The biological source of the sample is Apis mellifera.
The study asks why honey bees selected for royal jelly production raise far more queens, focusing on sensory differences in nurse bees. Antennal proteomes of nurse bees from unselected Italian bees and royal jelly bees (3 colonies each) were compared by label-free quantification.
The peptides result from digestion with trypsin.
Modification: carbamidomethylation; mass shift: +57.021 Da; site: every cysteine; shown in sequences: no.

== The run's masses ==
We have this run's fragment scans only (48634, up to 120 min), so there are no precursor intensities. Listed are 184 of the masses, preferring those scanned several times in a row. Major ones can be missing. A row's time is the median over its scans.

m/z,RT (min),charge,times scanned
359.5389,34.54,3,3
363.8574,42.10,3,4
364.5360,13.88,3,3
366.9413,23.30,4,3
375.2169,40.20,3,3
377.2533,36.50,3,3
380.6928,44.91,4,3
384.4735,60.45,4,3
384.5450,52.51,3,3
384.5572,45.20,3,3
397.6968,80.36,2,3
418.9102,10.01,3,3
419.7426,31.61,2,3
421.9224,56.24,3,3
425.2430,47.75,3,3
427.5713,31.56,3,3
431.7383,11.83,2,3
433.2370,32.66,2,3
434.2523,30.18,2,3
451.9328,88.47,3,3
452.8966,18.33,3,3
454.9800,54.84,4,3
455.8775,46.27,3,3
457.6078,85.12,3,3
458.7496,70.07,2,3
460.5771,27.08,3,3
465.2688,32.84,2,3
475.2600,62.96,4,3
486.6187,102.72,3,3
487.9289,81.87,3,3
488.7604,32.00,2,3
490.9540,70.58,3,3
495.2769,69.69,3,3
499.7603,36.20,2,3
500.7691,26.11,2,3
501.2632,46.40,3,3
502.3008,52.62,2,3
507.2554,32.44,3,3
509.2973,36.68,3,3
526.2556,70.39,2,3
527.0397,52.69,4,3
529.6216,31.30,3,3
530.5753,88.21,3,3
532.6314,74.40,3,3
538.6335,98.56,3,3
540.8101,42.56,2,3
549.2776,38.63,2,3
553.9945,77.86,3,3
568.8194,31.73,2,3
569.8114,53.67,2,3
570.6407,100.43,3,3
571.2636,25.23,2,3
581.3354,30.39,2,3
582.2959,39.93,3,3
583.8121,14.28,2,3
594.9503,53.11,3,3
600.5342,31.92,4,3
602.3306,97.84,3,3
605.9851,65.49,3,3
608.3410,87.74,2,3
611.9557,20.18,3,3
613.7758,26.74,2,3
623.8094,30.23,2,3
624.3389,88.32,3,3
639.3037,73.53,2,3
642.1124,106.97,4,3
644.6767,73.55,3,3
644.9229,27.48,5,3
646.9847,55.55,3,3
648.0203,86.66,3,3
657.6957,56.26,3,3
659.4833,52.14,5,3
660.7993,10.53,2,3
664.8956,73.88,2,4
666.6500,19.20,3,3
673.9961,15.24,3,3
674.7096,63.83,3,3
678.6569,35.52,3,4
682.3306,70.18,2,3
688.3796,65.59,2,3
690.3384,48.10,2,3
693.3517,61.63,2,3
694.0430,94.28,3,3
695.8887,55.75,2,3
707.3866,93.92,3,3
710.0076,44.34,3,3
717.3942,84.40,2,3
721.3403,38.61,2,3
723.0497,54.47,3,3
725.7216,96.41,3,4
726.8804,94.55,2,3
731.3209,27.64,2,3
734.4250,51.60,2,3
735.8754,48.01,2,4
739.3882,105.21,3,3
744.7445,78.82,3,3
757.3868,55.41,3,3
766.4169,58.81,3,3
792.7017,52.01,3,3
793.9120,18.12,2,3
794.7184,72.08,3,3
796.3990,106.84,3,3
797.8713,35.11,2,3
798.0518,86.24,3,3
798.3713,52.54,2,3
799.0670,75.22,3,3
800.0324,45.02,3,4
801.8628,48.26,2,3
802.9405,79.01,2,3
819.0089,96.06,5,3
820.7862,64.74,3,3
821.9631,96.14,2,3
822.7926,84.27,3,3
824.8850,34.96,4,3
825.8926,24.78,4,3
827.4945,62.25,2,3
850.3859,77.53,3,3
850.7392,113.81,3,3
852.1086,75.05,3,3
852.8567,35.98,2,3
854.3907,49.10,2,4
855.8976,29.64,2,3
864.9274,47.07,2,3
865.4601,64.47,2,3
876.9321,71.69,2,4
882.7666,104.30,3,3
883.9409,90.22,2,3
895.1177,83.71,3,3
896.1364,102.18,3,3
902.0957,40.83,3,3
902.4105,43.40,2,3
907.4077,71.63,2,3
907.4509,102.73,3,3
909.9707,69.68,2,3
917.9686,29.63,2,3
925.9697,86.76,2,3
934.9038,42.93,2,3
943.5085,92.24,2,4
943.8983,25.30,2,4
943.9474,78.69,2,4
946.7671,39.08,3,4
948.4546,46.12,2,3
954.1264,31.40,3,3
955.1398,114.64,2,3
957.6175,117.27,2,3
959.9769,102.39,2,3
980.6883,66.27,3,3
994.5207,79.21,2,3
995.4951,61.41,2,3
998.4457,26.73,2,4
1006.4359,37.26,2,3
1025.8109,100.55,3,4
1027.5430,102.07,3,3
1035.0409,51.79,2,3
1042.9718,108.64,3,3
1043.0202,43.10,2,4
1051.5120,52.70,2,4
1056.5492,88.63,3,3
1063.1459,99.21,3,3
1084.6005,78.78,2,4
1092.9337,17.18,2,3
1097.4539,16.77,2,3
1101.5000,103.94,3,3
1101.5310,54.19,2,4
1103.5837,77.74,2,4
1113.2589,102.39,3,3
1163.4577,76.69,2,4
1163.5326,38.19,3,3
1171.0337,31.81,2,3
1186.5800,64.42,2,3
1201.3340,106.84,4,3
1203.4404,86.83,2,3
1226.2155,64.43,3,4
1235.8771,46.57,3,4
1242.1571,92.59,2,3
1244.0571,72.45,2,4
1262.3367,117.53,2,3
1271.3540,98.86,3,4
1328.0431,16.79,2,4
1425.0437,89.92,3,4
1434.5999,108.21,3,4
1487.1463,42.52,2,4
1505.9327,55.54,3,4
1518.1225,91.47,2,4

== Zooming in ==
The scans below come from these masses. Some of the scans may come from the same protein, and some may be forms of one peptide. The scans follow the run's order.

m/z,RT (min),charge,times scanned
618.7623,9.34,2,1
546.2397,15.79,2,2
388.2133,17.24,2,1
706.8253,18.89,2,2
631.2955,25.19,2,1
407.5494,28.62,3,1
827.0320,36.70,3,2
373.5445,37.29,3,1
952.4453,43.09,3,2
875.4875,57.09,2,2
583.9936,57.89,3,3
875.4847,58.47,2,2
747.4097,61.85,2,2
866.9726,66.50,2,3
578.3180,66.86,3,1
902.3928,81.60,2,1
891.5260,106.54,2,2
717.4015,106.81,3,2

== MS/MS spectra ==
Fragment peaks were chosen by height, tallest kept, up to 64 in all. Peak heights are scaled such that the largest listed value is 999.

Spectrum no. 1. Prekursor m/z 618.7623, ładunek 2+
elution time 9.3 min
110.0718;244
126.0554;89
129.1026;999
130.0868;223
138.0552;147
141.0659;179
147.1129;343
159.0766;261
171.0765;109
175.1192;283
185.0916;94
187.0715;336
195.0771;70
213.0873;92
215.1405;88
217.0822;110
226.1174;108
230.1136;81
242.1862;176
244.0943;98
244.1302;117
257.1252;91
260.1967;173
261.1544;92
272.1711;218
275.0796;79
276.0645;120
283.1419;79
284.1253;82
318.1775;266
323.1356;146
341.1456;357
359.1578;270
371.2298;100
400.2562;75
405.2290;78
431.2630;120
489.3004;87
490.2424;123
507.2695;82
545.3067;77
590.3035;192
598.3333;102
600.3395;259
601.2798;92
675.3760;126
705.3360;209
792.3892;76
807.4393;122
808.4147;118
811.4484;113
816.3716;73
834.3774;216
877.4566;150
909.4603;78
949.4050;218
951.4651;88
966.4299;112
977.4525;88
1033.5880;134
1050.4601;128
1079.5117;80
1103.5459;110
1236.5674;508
Peptide candidates: {"GETDECNIGNK": "99%"}
From: Odorant binding protein 2 precursor (Obp2, A0A8U0WQ64)
Fragment annotation: 147.1129 is y1 | 261.1544 is y2 | 318.1775 is y3 | 431.2630 is y4 | 545.3067 is y5 | 705.3360 is y6 | 834.3774 is y7 | 949.4050 is y8 | 1050.4601 is y9 | 187.0715 is b2 | 129.1026 is y1-H2O | 130.0868 is y1-NH3 | 244.1302 is y2-NH3 | 816.3716 is y7-H2O | 159.0766 is a2

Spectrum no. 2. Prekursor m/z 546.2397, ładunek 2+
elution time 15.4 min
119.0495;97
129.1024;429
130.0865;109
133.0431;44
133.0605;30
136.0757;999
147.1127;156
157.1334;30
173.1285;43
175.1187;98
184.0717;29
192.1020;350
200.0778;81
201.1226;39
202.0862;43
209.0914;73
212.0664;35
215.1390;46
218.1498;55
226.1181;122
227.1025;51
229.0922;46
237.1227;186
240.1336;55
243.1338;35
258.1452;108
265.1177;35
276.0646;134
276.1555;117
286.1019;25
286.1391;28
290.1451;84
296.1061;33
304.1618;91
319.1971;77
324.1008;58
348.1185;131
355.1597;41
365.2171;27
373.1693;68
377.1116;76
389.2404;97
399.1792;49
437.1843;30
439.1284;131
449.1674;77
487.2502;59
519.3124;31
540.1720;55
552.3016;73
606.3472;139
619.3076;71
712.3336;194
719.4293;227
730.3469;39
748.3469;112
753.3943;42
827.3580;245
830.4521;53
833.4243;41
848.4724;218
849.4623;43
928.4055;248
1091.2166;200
Peptide candidates: {"YTDCYIEK": "99%"}
From: Odorant binding protein 2 precursor (Obp2, A0A8U0WQ64)
Fragment annotation: 147.1127 is y1 | 276.1555 is y2 | 389.2404 is y3 | 552.3016 is y4 | 712.3336 is y5 | 827.3580 is y6 | 928.4055 is y7 | 265.1177 is b2 | 540.1720 is b4 | 129.1024 is y1-H2O | 130.0865 is y1-NH3 | 258.1452 is y2-H2O | 237.1227 is a2 | 377.1116 is int TDC | 437.1843 is int CYI | 439.1284 is int DCY | 133.0431 is C(cam) immonium | 136.0757 is Y immonium
Probable second peptide in the scan: DKELSSLTAK [z=2] - 218.1498 is y2 | 319.1971 is y3 | 373.1693 is b3 | 519.3124 is y5 | 606.3472 is y6 | 719.4293 is y7 | 848.4724 is y8

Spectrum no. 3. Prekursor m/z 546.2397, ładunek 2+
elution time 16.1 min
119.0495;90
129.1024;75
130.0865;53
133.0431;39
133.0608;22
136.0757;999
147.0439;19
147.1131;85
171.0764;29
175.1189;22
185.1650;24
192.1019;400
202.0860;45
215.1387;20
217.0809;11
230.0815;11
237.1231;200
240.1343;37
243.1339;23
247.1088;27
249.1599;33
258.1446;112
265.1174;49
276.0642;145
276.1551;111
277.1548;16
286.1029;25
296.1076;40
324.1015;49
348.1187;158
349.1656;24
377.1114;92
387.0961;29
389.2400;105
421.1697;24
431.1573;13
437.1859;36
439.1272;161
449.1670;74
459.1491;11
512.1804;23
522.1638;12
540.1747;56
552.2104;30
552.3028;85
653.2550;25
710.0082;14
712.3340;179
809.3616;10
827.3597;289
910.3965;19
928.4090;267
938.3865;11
The same precursor as scan 2. The peaks in common include scan 2's b4, y1, y2, y3, y4, y5, y6 and y7.
Peptide candidates: {"YTDCYIEK": "99%"}
From: Odorant binding protein 2 precursor (Obp2, A0A8U0WQ64)
Fragment annotation: 147.1131 is y1 | 276.1551 is y2 | 389.2400 is y3 | 552.3028 is y4 | 712.3340 is y5 | 827.3597 is y6 | 928.4090 is y7 | 265.1174 is b2 | 540.1747 is b4 | 129.1024 is y1-H2O | 130.0865 is y1-NH3 | 258.1446 is y2-H2O | 910.3965 is y7-H2O | 247.1088 is b2-H2O | 522.1638 is b4-H2O | 237.1231 is a2 | 512.1804 is a4 | 215.1387 is int IE-CO | 217.0809 is int TD | 243.1339 is int IE | 249.1599 is int YI-CO | 276.0642 is int DC | 277.1548 is int YI | 296.1076 is int CY-CO | 324.1015 is int CY | 377.1114 is int TDC | 437.1859 is int CYI | 439.1272 is int DCY | 552.2104 is int DCYI | 133.0431 is C(cam) immonium | 136.0757 is Y immonium

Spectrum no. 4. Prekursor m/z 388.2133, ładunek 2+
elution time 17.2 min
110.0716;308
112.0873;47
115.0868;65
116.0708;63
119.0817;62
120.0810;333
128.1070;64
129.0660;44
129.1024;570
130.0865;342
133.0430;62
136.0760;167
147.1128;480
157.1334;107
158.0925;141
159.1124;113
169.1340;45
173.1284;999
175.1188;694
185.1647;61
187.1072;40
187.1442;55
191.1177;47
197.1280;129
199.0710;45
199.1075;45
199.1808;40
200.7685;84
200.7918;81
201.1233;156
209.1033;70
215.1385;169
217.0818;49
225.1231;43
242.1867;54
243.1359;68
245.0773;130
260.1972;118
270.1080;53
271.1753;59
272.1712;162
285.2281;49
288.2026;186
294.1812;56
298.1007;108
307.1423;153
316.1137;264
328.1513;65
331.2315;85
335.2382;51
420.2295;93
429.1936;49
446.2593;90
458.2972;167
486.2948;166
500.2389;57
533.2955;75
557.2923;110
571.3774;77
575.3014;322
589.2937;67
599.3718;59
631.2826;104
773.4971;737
Peptide candidates: {"ISEDALK": "90%"}
From: Uncharacterized protein LOC102655139 (102655139, A0A7M7GR12)
Fragment annotation: 147.1128 is y1 | 260.1972 is y2 | 331.2315 is y3 | 446.2593 is y4 | 575.3014 is y5 | 201.1233 is b2 | 129.1024 is y1-H2O | 130.0865 is y1-NH3 | 242.1867 is y2-H2O | 557.2923 is y5-H2O | 173.1284 is a2 | 298.1007 is int EDA-H2O | 316.1137 is int EDA | 429.1936 is int EDAL

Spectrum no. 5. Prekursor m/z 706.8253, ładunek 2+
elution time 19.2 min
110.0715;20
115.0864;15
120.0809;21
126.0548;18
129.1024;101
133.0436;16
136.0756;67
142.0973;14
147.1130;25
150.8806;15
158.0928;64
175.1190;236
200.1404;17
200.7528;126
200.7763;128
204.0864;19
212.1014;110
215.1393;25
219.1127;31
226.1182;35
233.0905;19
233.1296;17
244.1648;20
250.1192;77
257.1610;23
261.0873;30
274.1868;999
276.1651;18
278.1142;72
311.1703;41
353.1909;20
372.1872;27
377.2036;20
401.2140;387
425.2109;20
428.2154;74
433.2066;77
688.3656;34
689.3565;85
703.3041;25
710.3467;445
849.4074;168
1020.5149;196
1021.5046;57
Peptide candidates: {"NYDPNVPPDPER": "90%"}
From: Signal recognition particle subunit SRP72 (LOC726435, A0A7M7MU73)
Fragment annotation: 175.1190 is y1 | 401.2140 is y3 | 710.3467 is y6 | 1020.5149 is y9 | 278.1142 is b2 | 703.3041 is b6 | 158.0928 is y1-NH3 | 261.0873 is b2-NH3 | 250.1192 is a2 | 311.1703 is int PNV | 136.0756 is Y immonium

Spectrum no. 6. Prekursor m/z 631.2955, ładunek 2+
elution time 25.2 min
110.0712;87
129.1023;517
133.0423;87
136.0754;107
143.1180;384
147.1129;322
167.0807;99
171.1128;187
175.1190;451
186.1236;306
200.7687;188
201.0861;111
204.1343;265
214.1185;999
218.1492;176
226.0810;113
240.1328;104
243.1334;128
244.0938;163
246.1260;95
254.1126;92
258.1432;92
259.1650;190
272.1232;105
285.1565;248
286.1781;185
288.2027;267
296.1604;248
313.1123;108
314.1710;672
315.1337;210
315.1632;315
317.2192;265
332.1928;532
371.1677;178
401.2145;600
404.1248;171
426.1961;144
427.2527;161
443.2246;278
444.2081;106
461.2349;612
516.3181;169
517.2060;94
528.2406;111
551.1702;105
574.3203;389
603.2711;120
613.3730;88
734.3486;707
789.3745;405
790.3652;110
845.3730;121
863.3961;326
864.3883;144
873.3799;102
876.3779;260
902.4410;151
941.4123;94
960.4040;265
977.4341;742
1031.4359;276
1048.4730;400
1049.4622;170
Peptide candidates: {"[+43.0058]-GIANECIENAK": "90%"}
From: Odorant binding protein 2 precursor (Obp2, A0A8U0WQ64)
Fragment annotation: 147.1129 is y1 | 218.1492 is y2 | 332.1928 is y3 | 461.2349 is y4 | 574.3203 is y5 | 734.3486 is y6 | 863.3961 is y7 | 977.4341 is y8 | 1048.4730 is y9 | 214.1185 is b2 | 285.1565 is b3 | 528.2406 is b5 | 129.1023 is y1-H2O | 315.1632 is y3-NH3 | 443.2246 is y4-H2O | 444.2081 is y4-NH3 | 960.4040 is y8-NH3 | 186.1236 is a2 | 226.0810 is int NE-H2O | 243.1334 is int IE | 244.0938 is int NE | 404.1248 is int NEC | 517.2060 is int NECI | 133.0423 is C(cam) immonium

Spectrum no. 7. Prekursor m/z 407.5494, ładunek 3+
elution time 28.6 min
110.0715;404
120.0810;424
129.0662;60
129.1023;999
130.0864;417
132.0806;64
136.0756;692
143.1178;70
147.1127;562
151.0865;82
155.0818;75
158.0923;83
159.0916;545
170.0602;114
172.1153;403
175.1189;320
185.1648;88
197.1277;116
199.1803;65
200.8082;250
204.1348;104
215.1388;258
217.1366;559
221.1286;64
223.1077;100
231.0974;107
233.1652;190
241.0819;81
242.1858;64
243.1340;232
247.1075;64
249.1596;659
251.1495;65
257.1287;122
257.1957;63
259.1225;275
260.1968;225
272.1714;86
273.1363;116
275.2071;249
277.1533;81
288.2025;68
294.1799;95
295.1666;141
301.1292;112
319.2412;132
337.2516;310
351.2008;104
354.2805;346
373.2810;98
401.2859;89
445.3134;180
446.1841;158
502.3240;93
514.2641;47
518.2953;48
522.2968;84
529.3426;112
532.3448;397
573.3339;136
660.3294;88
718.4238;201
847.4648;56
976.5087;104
Peptide candidates: {"MIEEWSGIKK": "99%"}
From: ATP synthase F(0) complex subunit e, mitochondrial (551861, A0A7M7RB51)
Fragment annotation: 147.1127 is y1 | 275.2071 is y2 | 445.3134 is y4 | 532.3448 is y5 | 718.4238 is y6 | 847.4648 is y7 | 976.5087 is y8 | 129.1023 is y1-H2O | 130.0864 is y1-NH3 | 257.1957 is y2-H2O | 351.2008 is y6-NH3^2 | 217.1366 is a2 | 159.0916 is W immonium

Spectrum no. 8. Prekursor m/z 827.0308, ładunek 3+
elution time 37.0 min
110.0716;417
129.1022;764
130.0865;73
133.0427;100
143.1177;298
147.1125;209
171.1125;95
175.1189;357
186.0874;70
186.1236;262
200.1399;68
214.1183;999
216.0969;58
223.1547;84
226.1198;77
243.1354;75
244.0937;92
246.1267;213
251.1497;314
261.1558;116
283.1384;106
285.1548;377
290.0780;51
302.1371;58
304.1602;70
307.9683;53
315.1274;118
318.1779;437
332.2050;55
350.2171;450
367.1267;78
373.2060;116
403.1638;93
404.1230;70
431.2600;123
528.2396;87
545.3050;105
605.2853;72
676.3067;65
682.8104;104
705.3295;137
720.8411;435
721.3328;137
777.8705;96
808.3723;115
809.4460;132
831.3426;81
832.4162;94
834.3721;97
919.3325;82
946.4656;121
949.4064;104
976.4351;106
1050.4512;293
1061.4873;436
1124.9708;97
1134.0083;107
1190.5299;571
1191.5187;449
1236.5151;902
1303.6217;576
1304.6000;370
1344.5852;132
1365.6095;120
Relative to scan 6, this peptide measures about 1217.49 Da heavier. Recurring here: scan 6's b2, b3, b5 and y1.
Peptide candidates: {"[+43.0058]-GIANECIENAKGETDECNIGNK": "90%"}
From: Odorant binding protein 2 precursor (Obp2, A0A8U0WQ64)
Fragment annotation: 147.1125 is y1 | 261.1558 is y2 | 318.1779 is y3 | 431.2600 is y4 | 545.3050 is y5 | 705.3295 is y6 | 834.3721 is y7 | 949.4064 is y8 | 1050.4512 is y9 | 1236.5151 is y11 | 682.8104 is y12^2 | 976.4351 is y17^2 | 214.1183 is b2 | 285.1548 is b3 | 528.2396 is b5 | 129.1022 is y1-H2O | 130.0865 is y1-NH3 | 1124.9708 is y20-NH3^2 | 186.1236 is a2 | 315.1274 is int ANE | 403.1638 is int ECI | 404.1230 is int NEC | 133.0427 is C(cam) immonium

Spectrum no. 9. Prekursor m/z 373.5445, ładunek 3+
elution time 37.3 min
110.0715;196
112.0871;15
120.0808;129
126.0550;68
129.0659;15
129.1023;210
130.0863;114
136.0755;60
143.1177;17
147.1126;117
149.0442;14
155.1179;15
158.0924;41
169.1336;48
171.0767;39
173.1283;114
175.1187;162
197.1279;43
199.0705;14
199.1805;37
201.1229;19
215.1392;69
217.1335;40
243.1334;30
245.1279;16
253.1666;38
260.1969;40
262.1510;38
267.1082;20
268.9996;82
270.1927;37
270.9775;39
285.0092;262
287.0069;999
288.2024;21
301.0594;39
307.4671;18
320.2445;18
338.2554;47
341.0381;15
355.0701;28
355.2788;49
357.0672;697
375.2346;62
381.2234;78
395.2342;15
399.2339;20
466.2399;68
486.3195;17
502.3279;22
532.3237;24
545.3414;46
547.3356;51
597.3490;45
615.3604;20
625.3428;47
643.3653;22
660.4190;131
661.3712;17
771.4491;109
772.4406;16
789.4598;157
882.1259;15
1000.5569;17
Peptide candidates: {"ESIEIRPFK": "99%"}
From: Epoxide hydrolase (406152, A0A7M7R746)
Fragment annotation: 147.1126 is y1 | 547.3356 is y4 | 660.4190 is y5 | 789.4598 is y6 | 395.2342 is y6^2 | 129.1023 is y1-H2O | 130.0863 is y1-NH3 | 771.4491 is y6-H2O | 772.4406 is y6-NH3 | 199.0705 is b2-H2O | 112.0871 is R-NH3 immonium | 120.0808 is F immonium

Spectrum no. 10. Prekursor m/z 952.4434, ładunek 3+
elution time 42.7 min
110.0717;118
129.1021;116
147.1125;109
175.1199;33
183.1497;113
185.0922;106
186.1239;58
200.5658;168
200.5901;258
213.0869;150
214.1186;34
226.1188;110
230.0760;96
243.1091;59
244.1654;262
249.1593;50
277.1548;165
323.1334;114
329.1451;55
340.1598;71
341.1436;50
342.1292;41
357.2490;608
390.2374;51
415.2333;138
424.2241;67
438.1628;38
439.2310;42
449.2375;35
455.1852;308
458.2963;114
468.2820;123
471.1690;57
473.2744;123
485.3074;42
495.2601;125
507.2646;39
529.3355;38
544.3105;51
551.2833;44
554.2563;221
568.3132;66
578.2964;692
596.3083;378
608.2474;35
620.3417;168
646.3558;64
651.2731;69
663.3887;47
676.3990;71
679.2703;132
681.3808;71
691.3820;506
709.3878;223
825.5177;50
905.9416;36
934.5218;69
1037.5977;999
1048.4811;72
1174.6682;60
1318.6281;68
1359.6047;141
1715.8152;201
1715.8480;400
Peptide candidates: {"DPQNVDNVEEPDEEAHPDIQVQPLK": "90%"}
From: Uncharacterized protein LOC413002 isoform X1 (LOC413002, A0A7M7GJN0)
Fragment annotation: 147.1125 is y1 | 357.2490 is y3 | 485.3074 is y4 | 825.5177 is y7 | 1037.5977 is y9 | 1715.8480 is y15 | 213.0869 is b2 | 341.1436 is b3 | 455.1852 is b4 | 554.2563 is b5 | 129.1021 is y1-H2O | 468.2820 is y4-NH3 | 323.1334 is b3-H2O | 438.1628 is b4-NH3 | 651.2731 is b6-H2O | 185.0922 is a2 | 329.1451 is int NVD | 340.1598 is int PQN | 342.1292 is int EPD | 439.2310 is int PQNV | 471.1690 is int EEPD | 679.2703 is int PDEEAH | 110.0717 is H immonium

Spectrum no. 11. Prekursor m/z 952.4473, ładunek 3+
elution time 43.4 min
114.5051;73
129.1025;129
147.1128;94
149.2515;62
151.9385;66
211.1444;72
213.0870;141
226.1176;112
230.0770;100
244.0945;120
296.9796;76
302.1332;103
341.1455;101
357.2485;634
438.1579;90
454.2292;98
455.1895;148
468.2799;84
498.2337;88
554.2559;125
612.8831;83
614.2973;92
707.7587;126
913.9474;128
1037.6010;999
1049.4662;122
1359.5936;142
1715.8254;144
Same precursor as scan 10. Shared peaks include that scan's b2, b3, b4, b5, y1, y3 and y9.
Peptide candidates: {"DPQNVDNVEEPDEEAHPDIQVQPLK": "90%"}
From: Uncharacterized protein LOC413002 isoform X1 (LOC413002, A0A7M7GJN0)
Fragment annotation: 147.1128 is y1 | 357.2485 is y3 | 1037.6010 is y9 | 213.0870 is b2 | 341.1455 is b3 | 455.1895 is b4 | 554.2559 is b5 | 129.1025 is y1-H2O | 468.2799 is y4-NH3 | 913.9474 is y16-H2O^2 | 438.1579 is b4-NH3 | 211.1444 is int PL | 226.1176 is int PQ | 230.0770 is int DN | 454.2292 is int PDIQ

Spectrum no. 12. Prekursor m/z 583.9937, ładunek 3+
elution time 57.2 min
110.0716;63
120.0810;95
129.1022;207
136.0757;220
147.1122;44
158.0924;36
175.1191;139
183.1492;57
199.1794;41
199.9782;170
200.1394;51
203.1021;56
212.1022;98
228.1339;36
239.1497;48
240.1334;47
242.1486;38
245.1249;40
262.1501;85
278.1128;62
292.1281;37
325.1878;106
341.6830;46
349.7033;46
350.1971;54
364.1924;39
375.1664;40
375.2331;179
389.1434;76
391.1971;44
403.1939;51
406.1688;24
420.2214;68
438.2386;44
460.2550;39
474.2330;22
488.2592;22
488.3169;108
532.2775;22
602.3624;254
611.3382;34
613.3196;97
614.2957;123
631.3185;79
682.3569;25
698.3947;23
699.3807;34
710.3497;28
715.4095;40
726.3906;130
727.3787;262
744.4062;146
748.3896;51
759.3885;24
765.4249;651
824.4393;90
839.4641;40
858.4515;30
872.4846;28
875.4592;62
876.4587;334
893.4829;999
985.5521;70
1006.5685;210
Peptide candidates: {"QKYPNIIQYNIISR": "99%"}
From: Epoxide hydrolase (406152, A0A7M7R746)
Fragment annotation: 175.1191 is y1 | 262.1501 is y2 | 375.2331 is y3 | 488.3169 is y4 | 602.3624 is y5 | 765.4249 is y6 | 893.4829 is y7 | 1006.5685 is y8 | 420.2214 is b3 | 631.3185 is b5 | 744.4062 is b6 | 985.5521 is b8 | 158.0924 is y1-NH3 | 245.1249 is y2-NH3 | 748.3896 is y6-NH3 | 876.4587 is y7-NH3 | 438.2386 is y7-H2O^2 | 239.1497 is b2-H2O | 240.1334 is b2-NH3 | 120.0810 is b2-H2O^2 | 403.1939 is b3-NH3 | 614.2957 is b5-NH3 | 726.3906 is b6-H2O | 727.3787 is b6-NH3 | 364.1924 is b6-NH3^2 | 200.1394 is int NI-CO | 212.1022 is int PN | 228.1339 is int NI | 242.1486 is int IQ | 278.1128 is int YN | 292.1281 is int QY | 325.1878 is int PNI | 375.1664 is int YPN | 391.1971 is int YNI | 406.1688 is int QYN | 136.0757 is Y immonium

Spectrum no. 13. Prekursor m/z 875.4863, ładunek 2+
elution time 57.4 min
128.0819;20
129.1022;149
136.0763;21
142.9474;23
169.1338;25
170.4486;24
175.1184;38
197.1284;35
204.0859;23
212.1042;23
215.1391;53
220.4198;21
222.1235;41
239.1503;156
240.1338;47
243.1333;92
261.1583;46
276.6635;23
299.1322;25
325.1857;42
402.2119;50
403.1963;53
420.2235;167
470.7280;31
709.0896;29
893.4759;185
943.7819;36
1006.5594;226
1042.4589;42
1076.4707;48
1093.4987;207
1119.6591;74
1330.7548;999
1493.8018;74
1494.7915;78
The same neutral mass as scan 12, in a different charge state and at about the same time. Shared peaks include scan 12's b3, y1, y7 and y8.
Peptide candidates: {"QKYPNIIQYNIISR": "90%"}
From: Epoxide hydrolase (406152, A0A7M7R746)
Fragment annotation: 175.1184 is y1 | 893.4759 is y7 | 1006.5594 is y8 | 1119.6591 is y9 | 1330.7548 is y11 | 1493.8018 is y12 | 420.2235 is b3 | 239.1503 is b2-H2O | 240.1338 is b2-NH3 | 402.2119 is b3-H2O | 403.1963 is b3-NH3 | 212.1042 is int PN | 325.1857 is int PNI | 136.0763 is Y immonium

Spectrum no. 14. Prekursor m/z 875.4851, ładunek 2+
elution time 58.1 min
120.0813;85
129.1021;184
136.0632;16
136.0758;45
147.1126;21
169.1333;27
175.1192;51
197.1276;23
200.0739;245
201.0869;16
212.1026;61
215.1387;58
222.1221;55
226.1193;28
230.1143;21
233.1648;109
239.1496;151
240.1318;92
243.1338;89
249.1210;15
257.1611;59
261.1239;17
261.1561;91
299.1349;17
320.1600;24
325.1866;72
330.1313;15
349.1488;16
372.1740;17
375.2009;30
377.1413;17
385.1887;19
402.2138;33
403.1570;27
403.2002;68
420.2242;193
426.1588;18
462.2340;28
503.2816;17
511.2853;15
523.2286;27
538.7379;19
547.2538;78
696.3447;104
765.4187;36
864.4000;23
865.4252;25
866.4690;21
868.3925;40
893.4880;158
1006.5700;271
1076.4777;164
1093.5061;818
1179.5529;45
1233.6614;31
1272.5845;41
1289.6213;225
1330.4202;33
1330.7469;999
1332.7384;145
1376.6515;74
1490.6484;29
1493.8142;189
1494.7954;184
Same precursor as scan 13. Shared peaks include scan 13's b3, y1, y7, y8, y11 and y12.
Peptide candidates: {"QKYPNIIQYNIISR": "90%"}
From: Epoxide hydrolase (406152, A0A7M7R746)
Fragment annotation: 175.1192 is y1 | 765.4187 is y6 | 893.4880 is y7 | 1006.5700 is y8 | 1330.7469 is y11 | 1493.8142 is y12 | 257.1611 is b2 | 420.2242 is b3 | 239.1496 is b2-H2O | 240.1318 is b2-NH3 | 402.2138 is b3-H2O | 403.2002 is b3-NH3 | 325.1866 is int PNI | 136.0758 is Y immonium

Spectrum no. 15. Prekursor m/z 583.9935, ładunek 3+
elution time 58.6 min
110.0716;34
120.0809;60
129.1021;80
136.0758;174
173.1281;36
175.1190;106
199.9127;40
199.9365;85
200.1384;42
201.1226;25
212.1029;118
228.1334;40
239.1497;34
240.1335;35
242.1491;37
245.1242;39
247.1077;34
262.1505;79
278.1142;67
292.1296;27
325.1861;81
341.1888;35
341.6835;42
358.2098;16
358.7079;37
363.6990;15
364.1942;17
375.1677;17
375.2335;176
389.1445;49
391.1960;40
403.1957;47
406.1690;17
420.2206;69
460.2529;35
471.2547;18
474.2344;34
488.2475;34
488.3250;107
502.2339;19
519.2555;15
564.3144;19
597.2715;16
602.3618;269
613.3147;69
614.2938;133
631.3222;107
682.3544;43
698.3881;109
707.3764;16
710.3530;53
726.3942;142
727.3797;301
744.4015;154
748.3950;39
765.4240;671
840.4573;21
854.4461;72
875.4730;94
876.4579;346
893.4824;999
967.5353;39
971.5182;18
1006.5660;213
Same precursor as scan 12. Shared peaks include scan 12's b6, y1, y2, y3, y5, y6, y7 and y8.
Peptide candidates: {"QKYPNIIQYNIISR": "99%"}
From: Epoxide hydrolase (406152, A0A7M7R746)
Fragment annotation: 175.1190 is y1 | 262.1505 is y2 | 375.2335 is y3 | 602.3618 is y5 | 765.4240 is y6 | 893.4824 is y7 | 1006.5660 is y8 | 420.2206 is b3 | 631.3222 is b5 | 744.4015 is b6 | 245.1242 is y2-NH3 | 358.2098 is y3-NH3 | 748.3950 is y6-NH3 | 875.4730 is y7-H2O | 876.4579 is y7-NH3 | 239.1497 is b2-H2O | 240.1335 is b2-NH3 | 120.0809 is b2-H2O^2 | 403.1957 is b3-NH3 | 613.3147 is b5-H2O | 614.2938 is b5-NH3 | 726.3942 is b6-H2O | 727.3797 is b6-NH3 | 363.6990 is b6-H2O^2 | 364.1942 is b6-NH3^2 | 840.4573 is b7-NH3 | 967.5353 is b8-H2O | 173.1281 is int IS-CO | 200.1384 is int NI-CO | 201.1226 is int IS | 212.1029 is int PN | 228.1334 is int NI | 242.1491 is int IQ | 278.1142 is int YN | 292.1296 is int QY | 325.1861 is int PNI | 375.1677 is int YPN | 391.1960 is int YNI | 406.1690 is int QYN | 488.2475 is int YPNI | 519.2555 is int IQYN | 136.0758 is Y immonium

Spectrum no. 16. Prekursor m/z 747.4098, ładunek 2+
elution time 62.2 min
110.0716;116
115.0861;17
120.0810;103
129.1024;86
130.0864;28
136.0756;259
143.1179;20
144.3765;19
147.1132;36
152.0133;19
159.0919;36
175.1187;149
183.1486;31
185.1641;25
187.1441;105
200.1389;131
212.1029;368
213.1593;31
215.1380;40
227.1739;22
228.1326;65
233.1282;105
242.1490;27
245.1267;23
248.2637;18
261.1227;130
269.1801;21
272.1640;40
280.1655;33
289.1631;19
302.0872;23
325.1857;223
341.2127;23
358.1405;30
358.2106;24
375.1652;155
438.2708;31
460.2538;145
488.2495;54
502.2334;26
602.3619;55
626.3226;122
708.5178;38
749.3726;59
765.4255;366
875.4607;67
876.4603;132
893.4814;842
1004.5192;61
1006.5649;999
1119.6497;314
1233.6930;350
Against scan 14, this peptide measures about 256.15 Da lighter. Shared peaks include that scan's y1, y6, y7 and y8.
Peptide candidates: {"YPNIIQYNIISR": "99%"}
From: Epoxide hydrolase (406152, A0A7M7R746)
Fragment annotation: 175.1187 is y1 | 602.3619 is y5 | 765.4255 is y6 | 893.4814 is y7 | 1006.5649 is y8 | 1119.6497 is y9 | 1233.6930 is y10 | 261.1227 is b2 | 375.1652 is b3 | 488.2495 is b4 | 245.1267 is y2-NH3 | 358.2106 is y3-NH3 | 876.4603 is y7-NH3 | 358.1405 is b3-NH3 | 233.1282 is a2 | 460.2538 is a4 | 200.1389 is int NI-CO | 212.1029 is int PN | 227.1739 is int II | 228.1326 is int NI | 242.1490 is int IQ | 325.1857 is int PNI | 438.2708 is int PNII | 136.0756 is Y immonium

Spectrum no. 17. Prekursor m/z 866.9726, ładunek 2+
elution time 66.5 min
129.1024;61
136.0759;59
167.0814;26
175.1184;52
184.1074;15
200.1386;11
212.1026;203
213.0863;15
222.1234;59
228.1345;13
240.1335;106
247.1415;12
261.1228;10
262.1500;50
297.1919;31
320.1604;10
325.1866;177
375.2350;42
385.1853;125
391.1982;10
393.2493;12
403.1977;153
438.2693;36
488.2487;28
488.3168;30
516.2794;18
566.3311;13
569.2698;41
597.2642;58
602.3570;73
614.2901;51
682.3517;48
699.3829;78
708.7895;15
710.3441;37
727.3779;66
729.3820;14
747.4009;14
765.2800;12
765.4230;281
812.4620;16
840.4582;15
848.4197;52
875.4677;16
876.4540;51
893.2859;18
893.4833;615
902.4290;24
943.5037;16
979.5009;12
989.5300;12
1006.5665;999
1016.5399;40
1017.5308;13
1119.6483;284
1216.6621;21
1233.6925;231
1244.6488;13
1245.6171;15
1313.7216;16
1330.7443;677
Against scan 14, the neutral mass is about 17.02 Da lighter. Shared peaks include that scan's y1, y6, y7, y8 and y11. Moved by the same mass: scan 14's b2 to 240.1335, b3 to 403.1977.
Peptide candidates: {"[-17.0265]-QKYPNIIQYNIISR": "99%"}
From: Epoxide hydrolase (406152, A0A7M7R746)
Fragment annotation: 175.1184 is y1 | 262.1500 is y2 | 375.2350 is y3 | 488.3168 is y4 | 602.3570 is y5 | 765.4230 is y6 | 893.4833 is y7 | 1006.5665 is y8 | 1119.6483 is y9 | 1233.6925 is y10 | 1330.7443 is y11 | 747.4009 is y12^2 | 240.1335 is b2 | 403.1977 is b3 | 614.2901 is b5 | 727.3779 is b6 | 840.4582 is b7 | 1245.6171 is b10 | 875.4677 is y7-H2O | 876.4540 is y7-NH3 | 989.5300 is y8-NH3 | 1216.6621 is y10-NH3 | 1313.7216 is y11-NH3 | 222.1234 is b2-H2O | 385.1853 is b3-H2O | 597.2642 is b5-NH3 | 710.3441 is b6-NH3 | 699.3829 is a6 | 812.4620 is a7 | 184.1074 is int PN-CO | 200.1386 is int NI-CO | 212.1026 is int PN | 228.1345 is int NI | 261.1228 is int YP | 325.1866 is int PNI | 391.1982 is int YNI | 438.2693 is int PNII | 488.2487 is int YPNI | 566.3311 is int PNIIQ | 136.0759 is Y immonium

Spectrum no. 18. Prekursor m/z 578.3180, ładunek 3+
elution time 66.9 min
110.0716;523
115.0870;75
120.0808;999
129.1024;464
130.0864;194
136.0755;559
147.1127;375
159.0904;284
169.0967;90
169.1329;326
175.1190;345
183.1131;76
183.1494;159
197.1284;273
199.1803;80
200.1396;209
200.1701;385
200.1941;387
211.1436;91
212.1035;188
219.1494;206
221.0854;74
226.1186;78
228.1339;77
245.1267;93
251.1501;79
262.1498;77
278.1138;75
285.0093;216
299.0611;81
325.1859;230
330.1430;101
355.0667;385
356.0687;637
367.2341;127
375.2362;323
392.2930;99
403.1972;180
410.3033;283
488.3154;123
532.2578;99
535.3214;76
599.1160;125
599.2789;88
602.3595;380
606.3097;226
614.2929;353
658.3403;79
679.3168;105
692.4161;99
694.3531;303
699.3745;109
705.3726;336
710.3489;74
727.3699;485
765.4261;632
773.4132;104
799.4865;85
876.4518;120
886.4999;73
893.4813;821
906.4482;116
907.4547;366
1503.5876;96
The same neutral mass as scan 17, in a different charge state and at about the same time. Recurring here: that scan's b6, y1, y2, y3, y4, y5, y6 and y7.
Peptide candidates: {"[-17.0265]-QKYPNIIQYNIISR": "99%"}
From: Epoxide hydrolase (406152, A0A7M7R746)
Fragment annotation: 175.1190 is y1 | 262.1498 is y2 | 375.2362 is y3 | 488.3154 is y4 | 602.3595 is y5 | 765.4261 is y6 | 893.4813 is y7 | 403.1972 is b3 | 614.2929 is b5 | 727.3699 is b6 | 245.1267 is y2-NH3 | 876.4518 is y7-NH3 | 710.3489 is b6-NH3 | 325.1859 is int PNI | 136.0755 is Y immonium

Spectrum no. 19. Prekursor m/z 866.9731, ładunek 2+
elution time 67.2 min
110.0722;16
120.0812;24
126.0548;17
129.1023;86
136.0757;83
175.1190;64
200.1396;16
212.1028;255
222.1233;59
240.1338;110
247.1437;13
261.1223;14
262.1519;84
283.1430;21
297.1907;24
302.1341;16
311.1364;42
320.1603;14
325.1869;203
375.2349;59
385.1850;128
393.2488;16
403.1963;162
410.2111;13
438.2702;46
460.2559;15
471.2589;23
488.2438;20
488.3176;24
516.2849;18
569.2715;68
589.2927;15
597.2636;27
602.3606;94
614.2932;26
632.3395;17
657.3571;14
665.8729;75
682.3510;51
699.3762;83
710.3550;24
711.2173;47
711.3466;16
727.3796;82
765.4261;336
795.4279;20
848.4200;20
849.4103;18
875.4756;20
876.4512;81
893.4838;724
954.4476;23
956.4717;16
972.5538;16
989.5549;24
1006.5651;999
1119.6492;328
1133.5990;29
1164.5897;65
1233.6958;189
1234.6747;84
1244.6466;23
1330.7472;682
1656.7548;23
Same neutral mass as scan 18, at another charge and at about the same time. Recurring here: that scan's b6, y1, y2, y3, y4, y5, y6 and y7.
Peptide candidates: {"[-17.0265]-QKYPNIIQYNIISR": "99%"}
From: Epoxide hydrolase (406152, A0A7M7R746)
Fragment annotation: 175.1190 is y1 | 262.1519 is y2 | 375.2349 is y3 | 488.3176 is y4 | 602.3606 is y5 | 765.4261 is y6 | 893.4838 is y7 | 1006.5651 is y8 | 1119.6492 is y9 | 1233.6958 is y10 | 1330.7472 is y11 | 665.8729 is y11^2 | 240.1338 is b2 | 403.1963 is b3 | 614.2932 is b5 | 727.3796 is b6 | 875.4756 is y7-H2O | 876.4512 is y7-NH3 | 657.3571 is y11-NH3^2 | 222.1233 is b2-H2O | 385.1850 is b3-H2O | 597.2636 is b5-NH3 | 710.3550 is b6-NH3 | 212.1028 is int PN | 261.1223 is int YP | 325.1869 is int PNI | 438.2702 is int PNII | 136.0757 is Y immonium

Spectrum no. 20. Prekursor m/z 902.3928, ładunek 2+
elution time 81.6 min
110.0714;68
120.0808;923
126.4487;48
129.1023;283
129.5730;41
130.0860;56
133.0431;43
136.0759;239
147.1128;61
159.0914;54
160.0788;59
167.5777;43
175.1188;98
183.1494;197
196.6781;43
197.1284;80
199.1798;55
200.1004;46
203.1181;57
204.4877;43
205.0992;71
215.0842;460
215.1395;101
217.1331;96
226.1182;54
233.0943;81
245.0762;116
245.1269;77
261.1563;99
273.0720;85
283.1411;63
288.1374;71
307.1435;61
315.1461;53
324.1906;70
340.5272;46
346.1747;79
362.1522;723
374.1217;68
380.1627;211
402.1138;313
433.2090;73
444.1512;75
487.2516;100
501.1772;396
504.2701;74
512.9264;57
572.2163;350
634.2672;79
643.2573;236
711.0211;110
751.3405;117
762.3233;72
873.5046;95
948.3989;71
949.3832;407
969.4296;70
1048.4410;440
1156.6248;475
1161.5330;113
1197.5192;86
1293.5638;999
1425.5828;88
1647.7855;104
Peptide candidates: {"MTFMPFTWQDEENK": "99%"}
From: Uncharacterized protein LOC413002 isoform X1 (LOC413002, A0A7M7GJN0)
Fragment annotation: 147.1128 is y1 | 261.1563 is y2 | 634.2672 is y5 | 762.3233 is y6 | 948.3989 is y7 | 1293.5638 is y10 | 233.0943 is b2 | 380.1627 is b3 | 129.1023 is y1-H2O | 130.0860 is y1-NH3 | 215.0842 is b2-H2O | 362.1522 is b3-H2O | 205.0992 is a2 | 346.1747 is int PFT | 120.0808 is F immonium | 159.0914 is W immonium

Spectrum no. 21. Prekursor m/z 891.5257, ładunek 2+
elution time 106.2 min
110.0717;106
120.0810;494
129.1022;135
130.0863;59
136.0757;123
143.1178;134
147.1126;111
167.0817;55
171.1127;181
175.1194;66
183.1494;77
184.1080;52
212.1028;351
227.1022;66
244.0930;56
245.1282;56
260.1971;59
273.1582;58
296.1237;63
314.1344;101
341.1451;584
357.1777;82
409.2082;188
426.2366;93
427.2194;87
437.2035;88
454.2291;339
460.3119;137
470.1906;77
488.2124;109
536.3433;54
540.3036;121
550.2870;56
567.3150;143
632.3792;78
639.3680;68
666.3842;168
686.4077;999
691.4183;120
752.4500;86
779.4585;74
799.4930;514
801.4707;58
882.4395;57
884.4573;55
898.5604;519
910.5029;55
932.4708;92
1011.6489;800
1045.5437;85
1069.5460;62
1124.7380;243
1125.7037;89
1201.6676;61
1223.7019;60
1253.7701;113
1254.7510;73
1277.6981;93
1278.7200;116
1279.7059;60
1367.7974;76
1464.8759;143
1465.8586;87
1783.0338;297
Peptide candidates: {"AVFPNEILVLPESLLK": "99%"}
From: Epoxide hydrolase (406152, A0A7M7R746)
Fragment annotation: 147.1126 is y1 | 260.1971 is y2 | 460.3119 is y4 | 686.4077 is y6 | 799.4930 is y7 | 898.5604 is y8 | 1011.6489 is y9 | 1124.7380 is y10 | 1253.7701 is y11 | 1464.8759 is y13 | 171.1127 is b2 | 129.1022 is y1-H2O | 130.0863 is y1-NH3 | 143.1178 is a2 | 184.1080 is int PN-CO | 212.1028 is int PN | 227.1022 is int PE | 244.0930 is int NE | 245.1282 is int FP | 296.1237 is int PES-H2O | 314.1344 is int PES | 341.1451 is int PNE | 357.1777 is int NEI | 427.2194 is int LPES | 454.2291 is int PNEI | 488.2124 is int FPNE | 540.3036 is int PESLL | 567.3150 is int PNEIL | 666.3842 is int PNEILV | 120.0810 is F immonium

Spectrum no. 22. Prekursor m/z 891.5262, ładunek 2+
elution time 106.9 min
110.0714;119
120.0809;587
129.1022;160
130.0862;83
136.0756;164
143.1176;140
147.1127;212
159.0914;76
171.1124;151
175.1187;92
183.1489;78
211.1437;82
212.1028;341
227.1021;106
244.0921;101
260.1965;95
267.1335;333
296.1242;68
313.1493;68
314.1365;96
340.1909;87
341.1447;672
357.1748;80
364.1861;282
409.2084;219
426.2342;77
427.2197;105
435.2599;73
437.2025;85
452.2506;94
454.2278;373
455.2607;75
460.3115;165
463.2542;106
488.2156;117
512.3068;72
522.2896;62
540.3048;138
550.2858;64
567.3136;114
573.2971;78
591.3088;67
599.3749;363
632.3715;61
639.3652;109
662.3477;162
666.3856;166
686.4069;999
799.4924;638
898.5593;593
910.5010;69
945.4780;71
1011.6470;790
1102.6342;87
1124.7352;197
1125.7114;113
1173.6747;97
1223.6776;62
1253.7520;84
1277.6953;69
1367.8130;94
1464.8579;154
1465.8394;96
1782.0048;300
Same precursor as scan 21. The peaks in common include scan 21's y2, y4, y6, y7, y8, y9, y10 and y13.
Peptide candidates: {"AVFPNEILVLPESLLK": "99%"}
From: Epoxide hydrolase (406152, A0A7M7R746)
Fragment annotation: 147.1127 is y1 | 260.1965 is y2 | 460.3115 is y4 | 686.4069 is y6 | 799.4924 is y7 | 898.5593 is y8 | 1011.6470 is y9 | 1124.7352 is y10 | 1367.8130 is y12 | 1464.8579 is y13 | 171.1124 is b2 | 129.1022 is y1-H2O | 130.0862 is y1-NH3 | 143.1176 is a2 | 183.1489 is int LP-CO | 211.1437 is int LP | 212.1028 is int PN | 227.1021 is int PE | 244.0921 is int NE | 296.1242 is int PES-H2O | 314.1365 is int PES | 341.1447 is int PNE | 357.1748 is int NEI | 427.2197 is int LPES | 454.2278 is int PNEI | 488.2156 is int FPNE | 540.3048 is int PESLL | 567.3136 is int PNEIL | 666.3856 is int PNEILV | 120.0809 is F immonium

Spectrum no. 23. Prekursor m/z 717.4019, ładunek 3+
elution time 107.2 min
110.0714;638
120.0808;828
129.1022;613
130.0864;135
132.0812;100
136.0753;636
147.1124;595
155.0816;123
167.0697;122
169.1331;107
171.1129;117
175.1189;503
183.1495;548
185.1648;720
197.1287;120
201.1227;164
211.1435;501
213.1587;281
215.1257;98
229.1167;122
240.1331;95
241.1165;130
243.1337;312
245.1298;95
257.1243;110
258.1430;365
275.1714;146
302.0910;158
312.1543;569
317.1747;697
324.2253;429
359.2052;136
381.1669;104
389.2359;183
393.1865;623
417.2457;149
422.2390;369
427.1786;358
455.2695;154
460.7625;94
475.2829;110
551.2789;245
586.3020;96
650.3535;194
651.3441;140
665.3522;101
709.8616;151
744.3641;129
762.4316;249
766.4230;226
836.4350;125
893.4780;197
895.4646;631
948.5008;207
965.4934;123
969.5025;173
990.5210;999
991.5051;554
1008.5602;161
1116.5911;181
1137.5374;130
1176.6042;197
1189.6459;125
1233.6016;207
Peptide candidates: {"VLPLLMLHGWPGSVVEFQK": "99%"}
From: Epoxide hydrolase (406152, A0A7M7R746)
Fragment annotation: 147.1124 is y1 | 275.1714 is y2 | 422.2390 is y3 | 551.2789 is y4 | 650.3535 is y5 | 836.4350 is y7 | 893.4780 is y8 | 990.5210 is y9 | 1176.6042 is y10 | 969.5025 is y17^2 | 213.1587 is b2 | 129.1022 is y1-H2O | 130.0864 is y1-NH3 | 258.1430 is y2-NH3 | 185.1648 is a2 | 324.2253 is int LPL | 381.1669 is int HGW | 455.2695 is int PLLM | 110.0714 is H immonium | 120.0808 is F immonium

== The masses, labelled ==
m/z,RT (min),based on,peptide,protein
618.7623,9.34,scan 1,GETDECNIGNK,Obp2
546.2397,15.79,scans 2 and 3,YTDCYIEK,Obp2
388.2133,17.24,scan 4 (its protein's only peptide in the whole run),ISEDALK,Uncharacterized protein LOC102655139 (A0A7M7GR12) (rests on one peptide)
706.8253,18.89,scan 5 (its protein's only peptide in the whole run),NYDPNVPPDPER,Signal recognition particle subunit SRP72 (A0A7M7MU73) (rests on one peptide)
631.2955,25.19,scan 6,[+43.0058]-GIANECIENAK,Obp2
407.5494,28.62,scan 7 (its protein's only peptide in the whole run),MIEEWSGIKK,"ATP synthase F(0) complex subunit e, mitochondrial (A0A7M7RB51) (rests on one peptide)"
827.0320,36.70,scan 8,[+43.0058]-GIANECIENAKGETDECNIGNK,Obp2
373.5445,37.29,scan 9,ESIEIRPFK,Epoxide hydrolase (A0A7M7R746)
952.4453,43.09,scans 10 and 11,DPQNVDNVEEPDEEAHPDIQVQPLK,Uncharacterized protein LOC413002 isoform X1 (A0A7M7GJN0)
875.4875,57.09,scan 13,QKYPNIIQYNIISR,Epoxide hydrolase (A0A7M7R746)
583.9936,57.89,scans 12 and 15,QKYPNIIQYNIISR,Epoxide hydrolase (A0A7M7R746)
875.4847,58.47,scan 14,QKYPNIIQYNIISR,Epoxide hydrolase (A0A7M7R746)
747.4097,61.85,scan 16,YPNIIQYNIISR,Epoxide hydrolase (A0A7M7R746)
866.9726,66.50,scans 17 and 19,[-17.0265]-QKYPNIIQYNIISR,Epoxide hydrolase (A0A7M7R746)
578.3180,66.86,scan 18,[-17.0265]-QKYPNIIQYNIISR,Epoxide hydrolase (A0A7M7R746)
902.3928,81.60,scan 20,MTFMPFTWQDEENK,Uncharacterized protein LOC413002 isoform X1 (A0A7M7GJN0)
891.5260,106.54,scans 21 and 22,AVFPNEILVLPESLLK,Epoxide hydrolase (A0A7M7R746)
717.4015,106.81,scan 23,VLPLLMLHGWPGSVVEFQK,Epoxide hydrolase (A0A7M7R746)

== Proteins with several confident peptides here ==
- Scans 1, 2, 3, 6 and 8: 4 peptides of Odorant binding protein 2 precursor (Obp2, A0A8U0WQ64). These scans cover residues 110-139 of its 142 residues.
- Scans 9, 12, 13, 14, 15, 16, 17, 18, 19, 21, 22 and 23: 5 peptides of Epoxide hydrolase (406152, A0A7M7R746). These scans cover residues 43-51, 142-160 and 395-424 of its 456 residues.
- Scans 10, 11 and 20: 2 peptides of Uncharacterized protein LOC413002 isoform X1 (LOC413002, A0A7M7GJN0). These scans cover residues 148-172 and 286-299 of its 410 residues.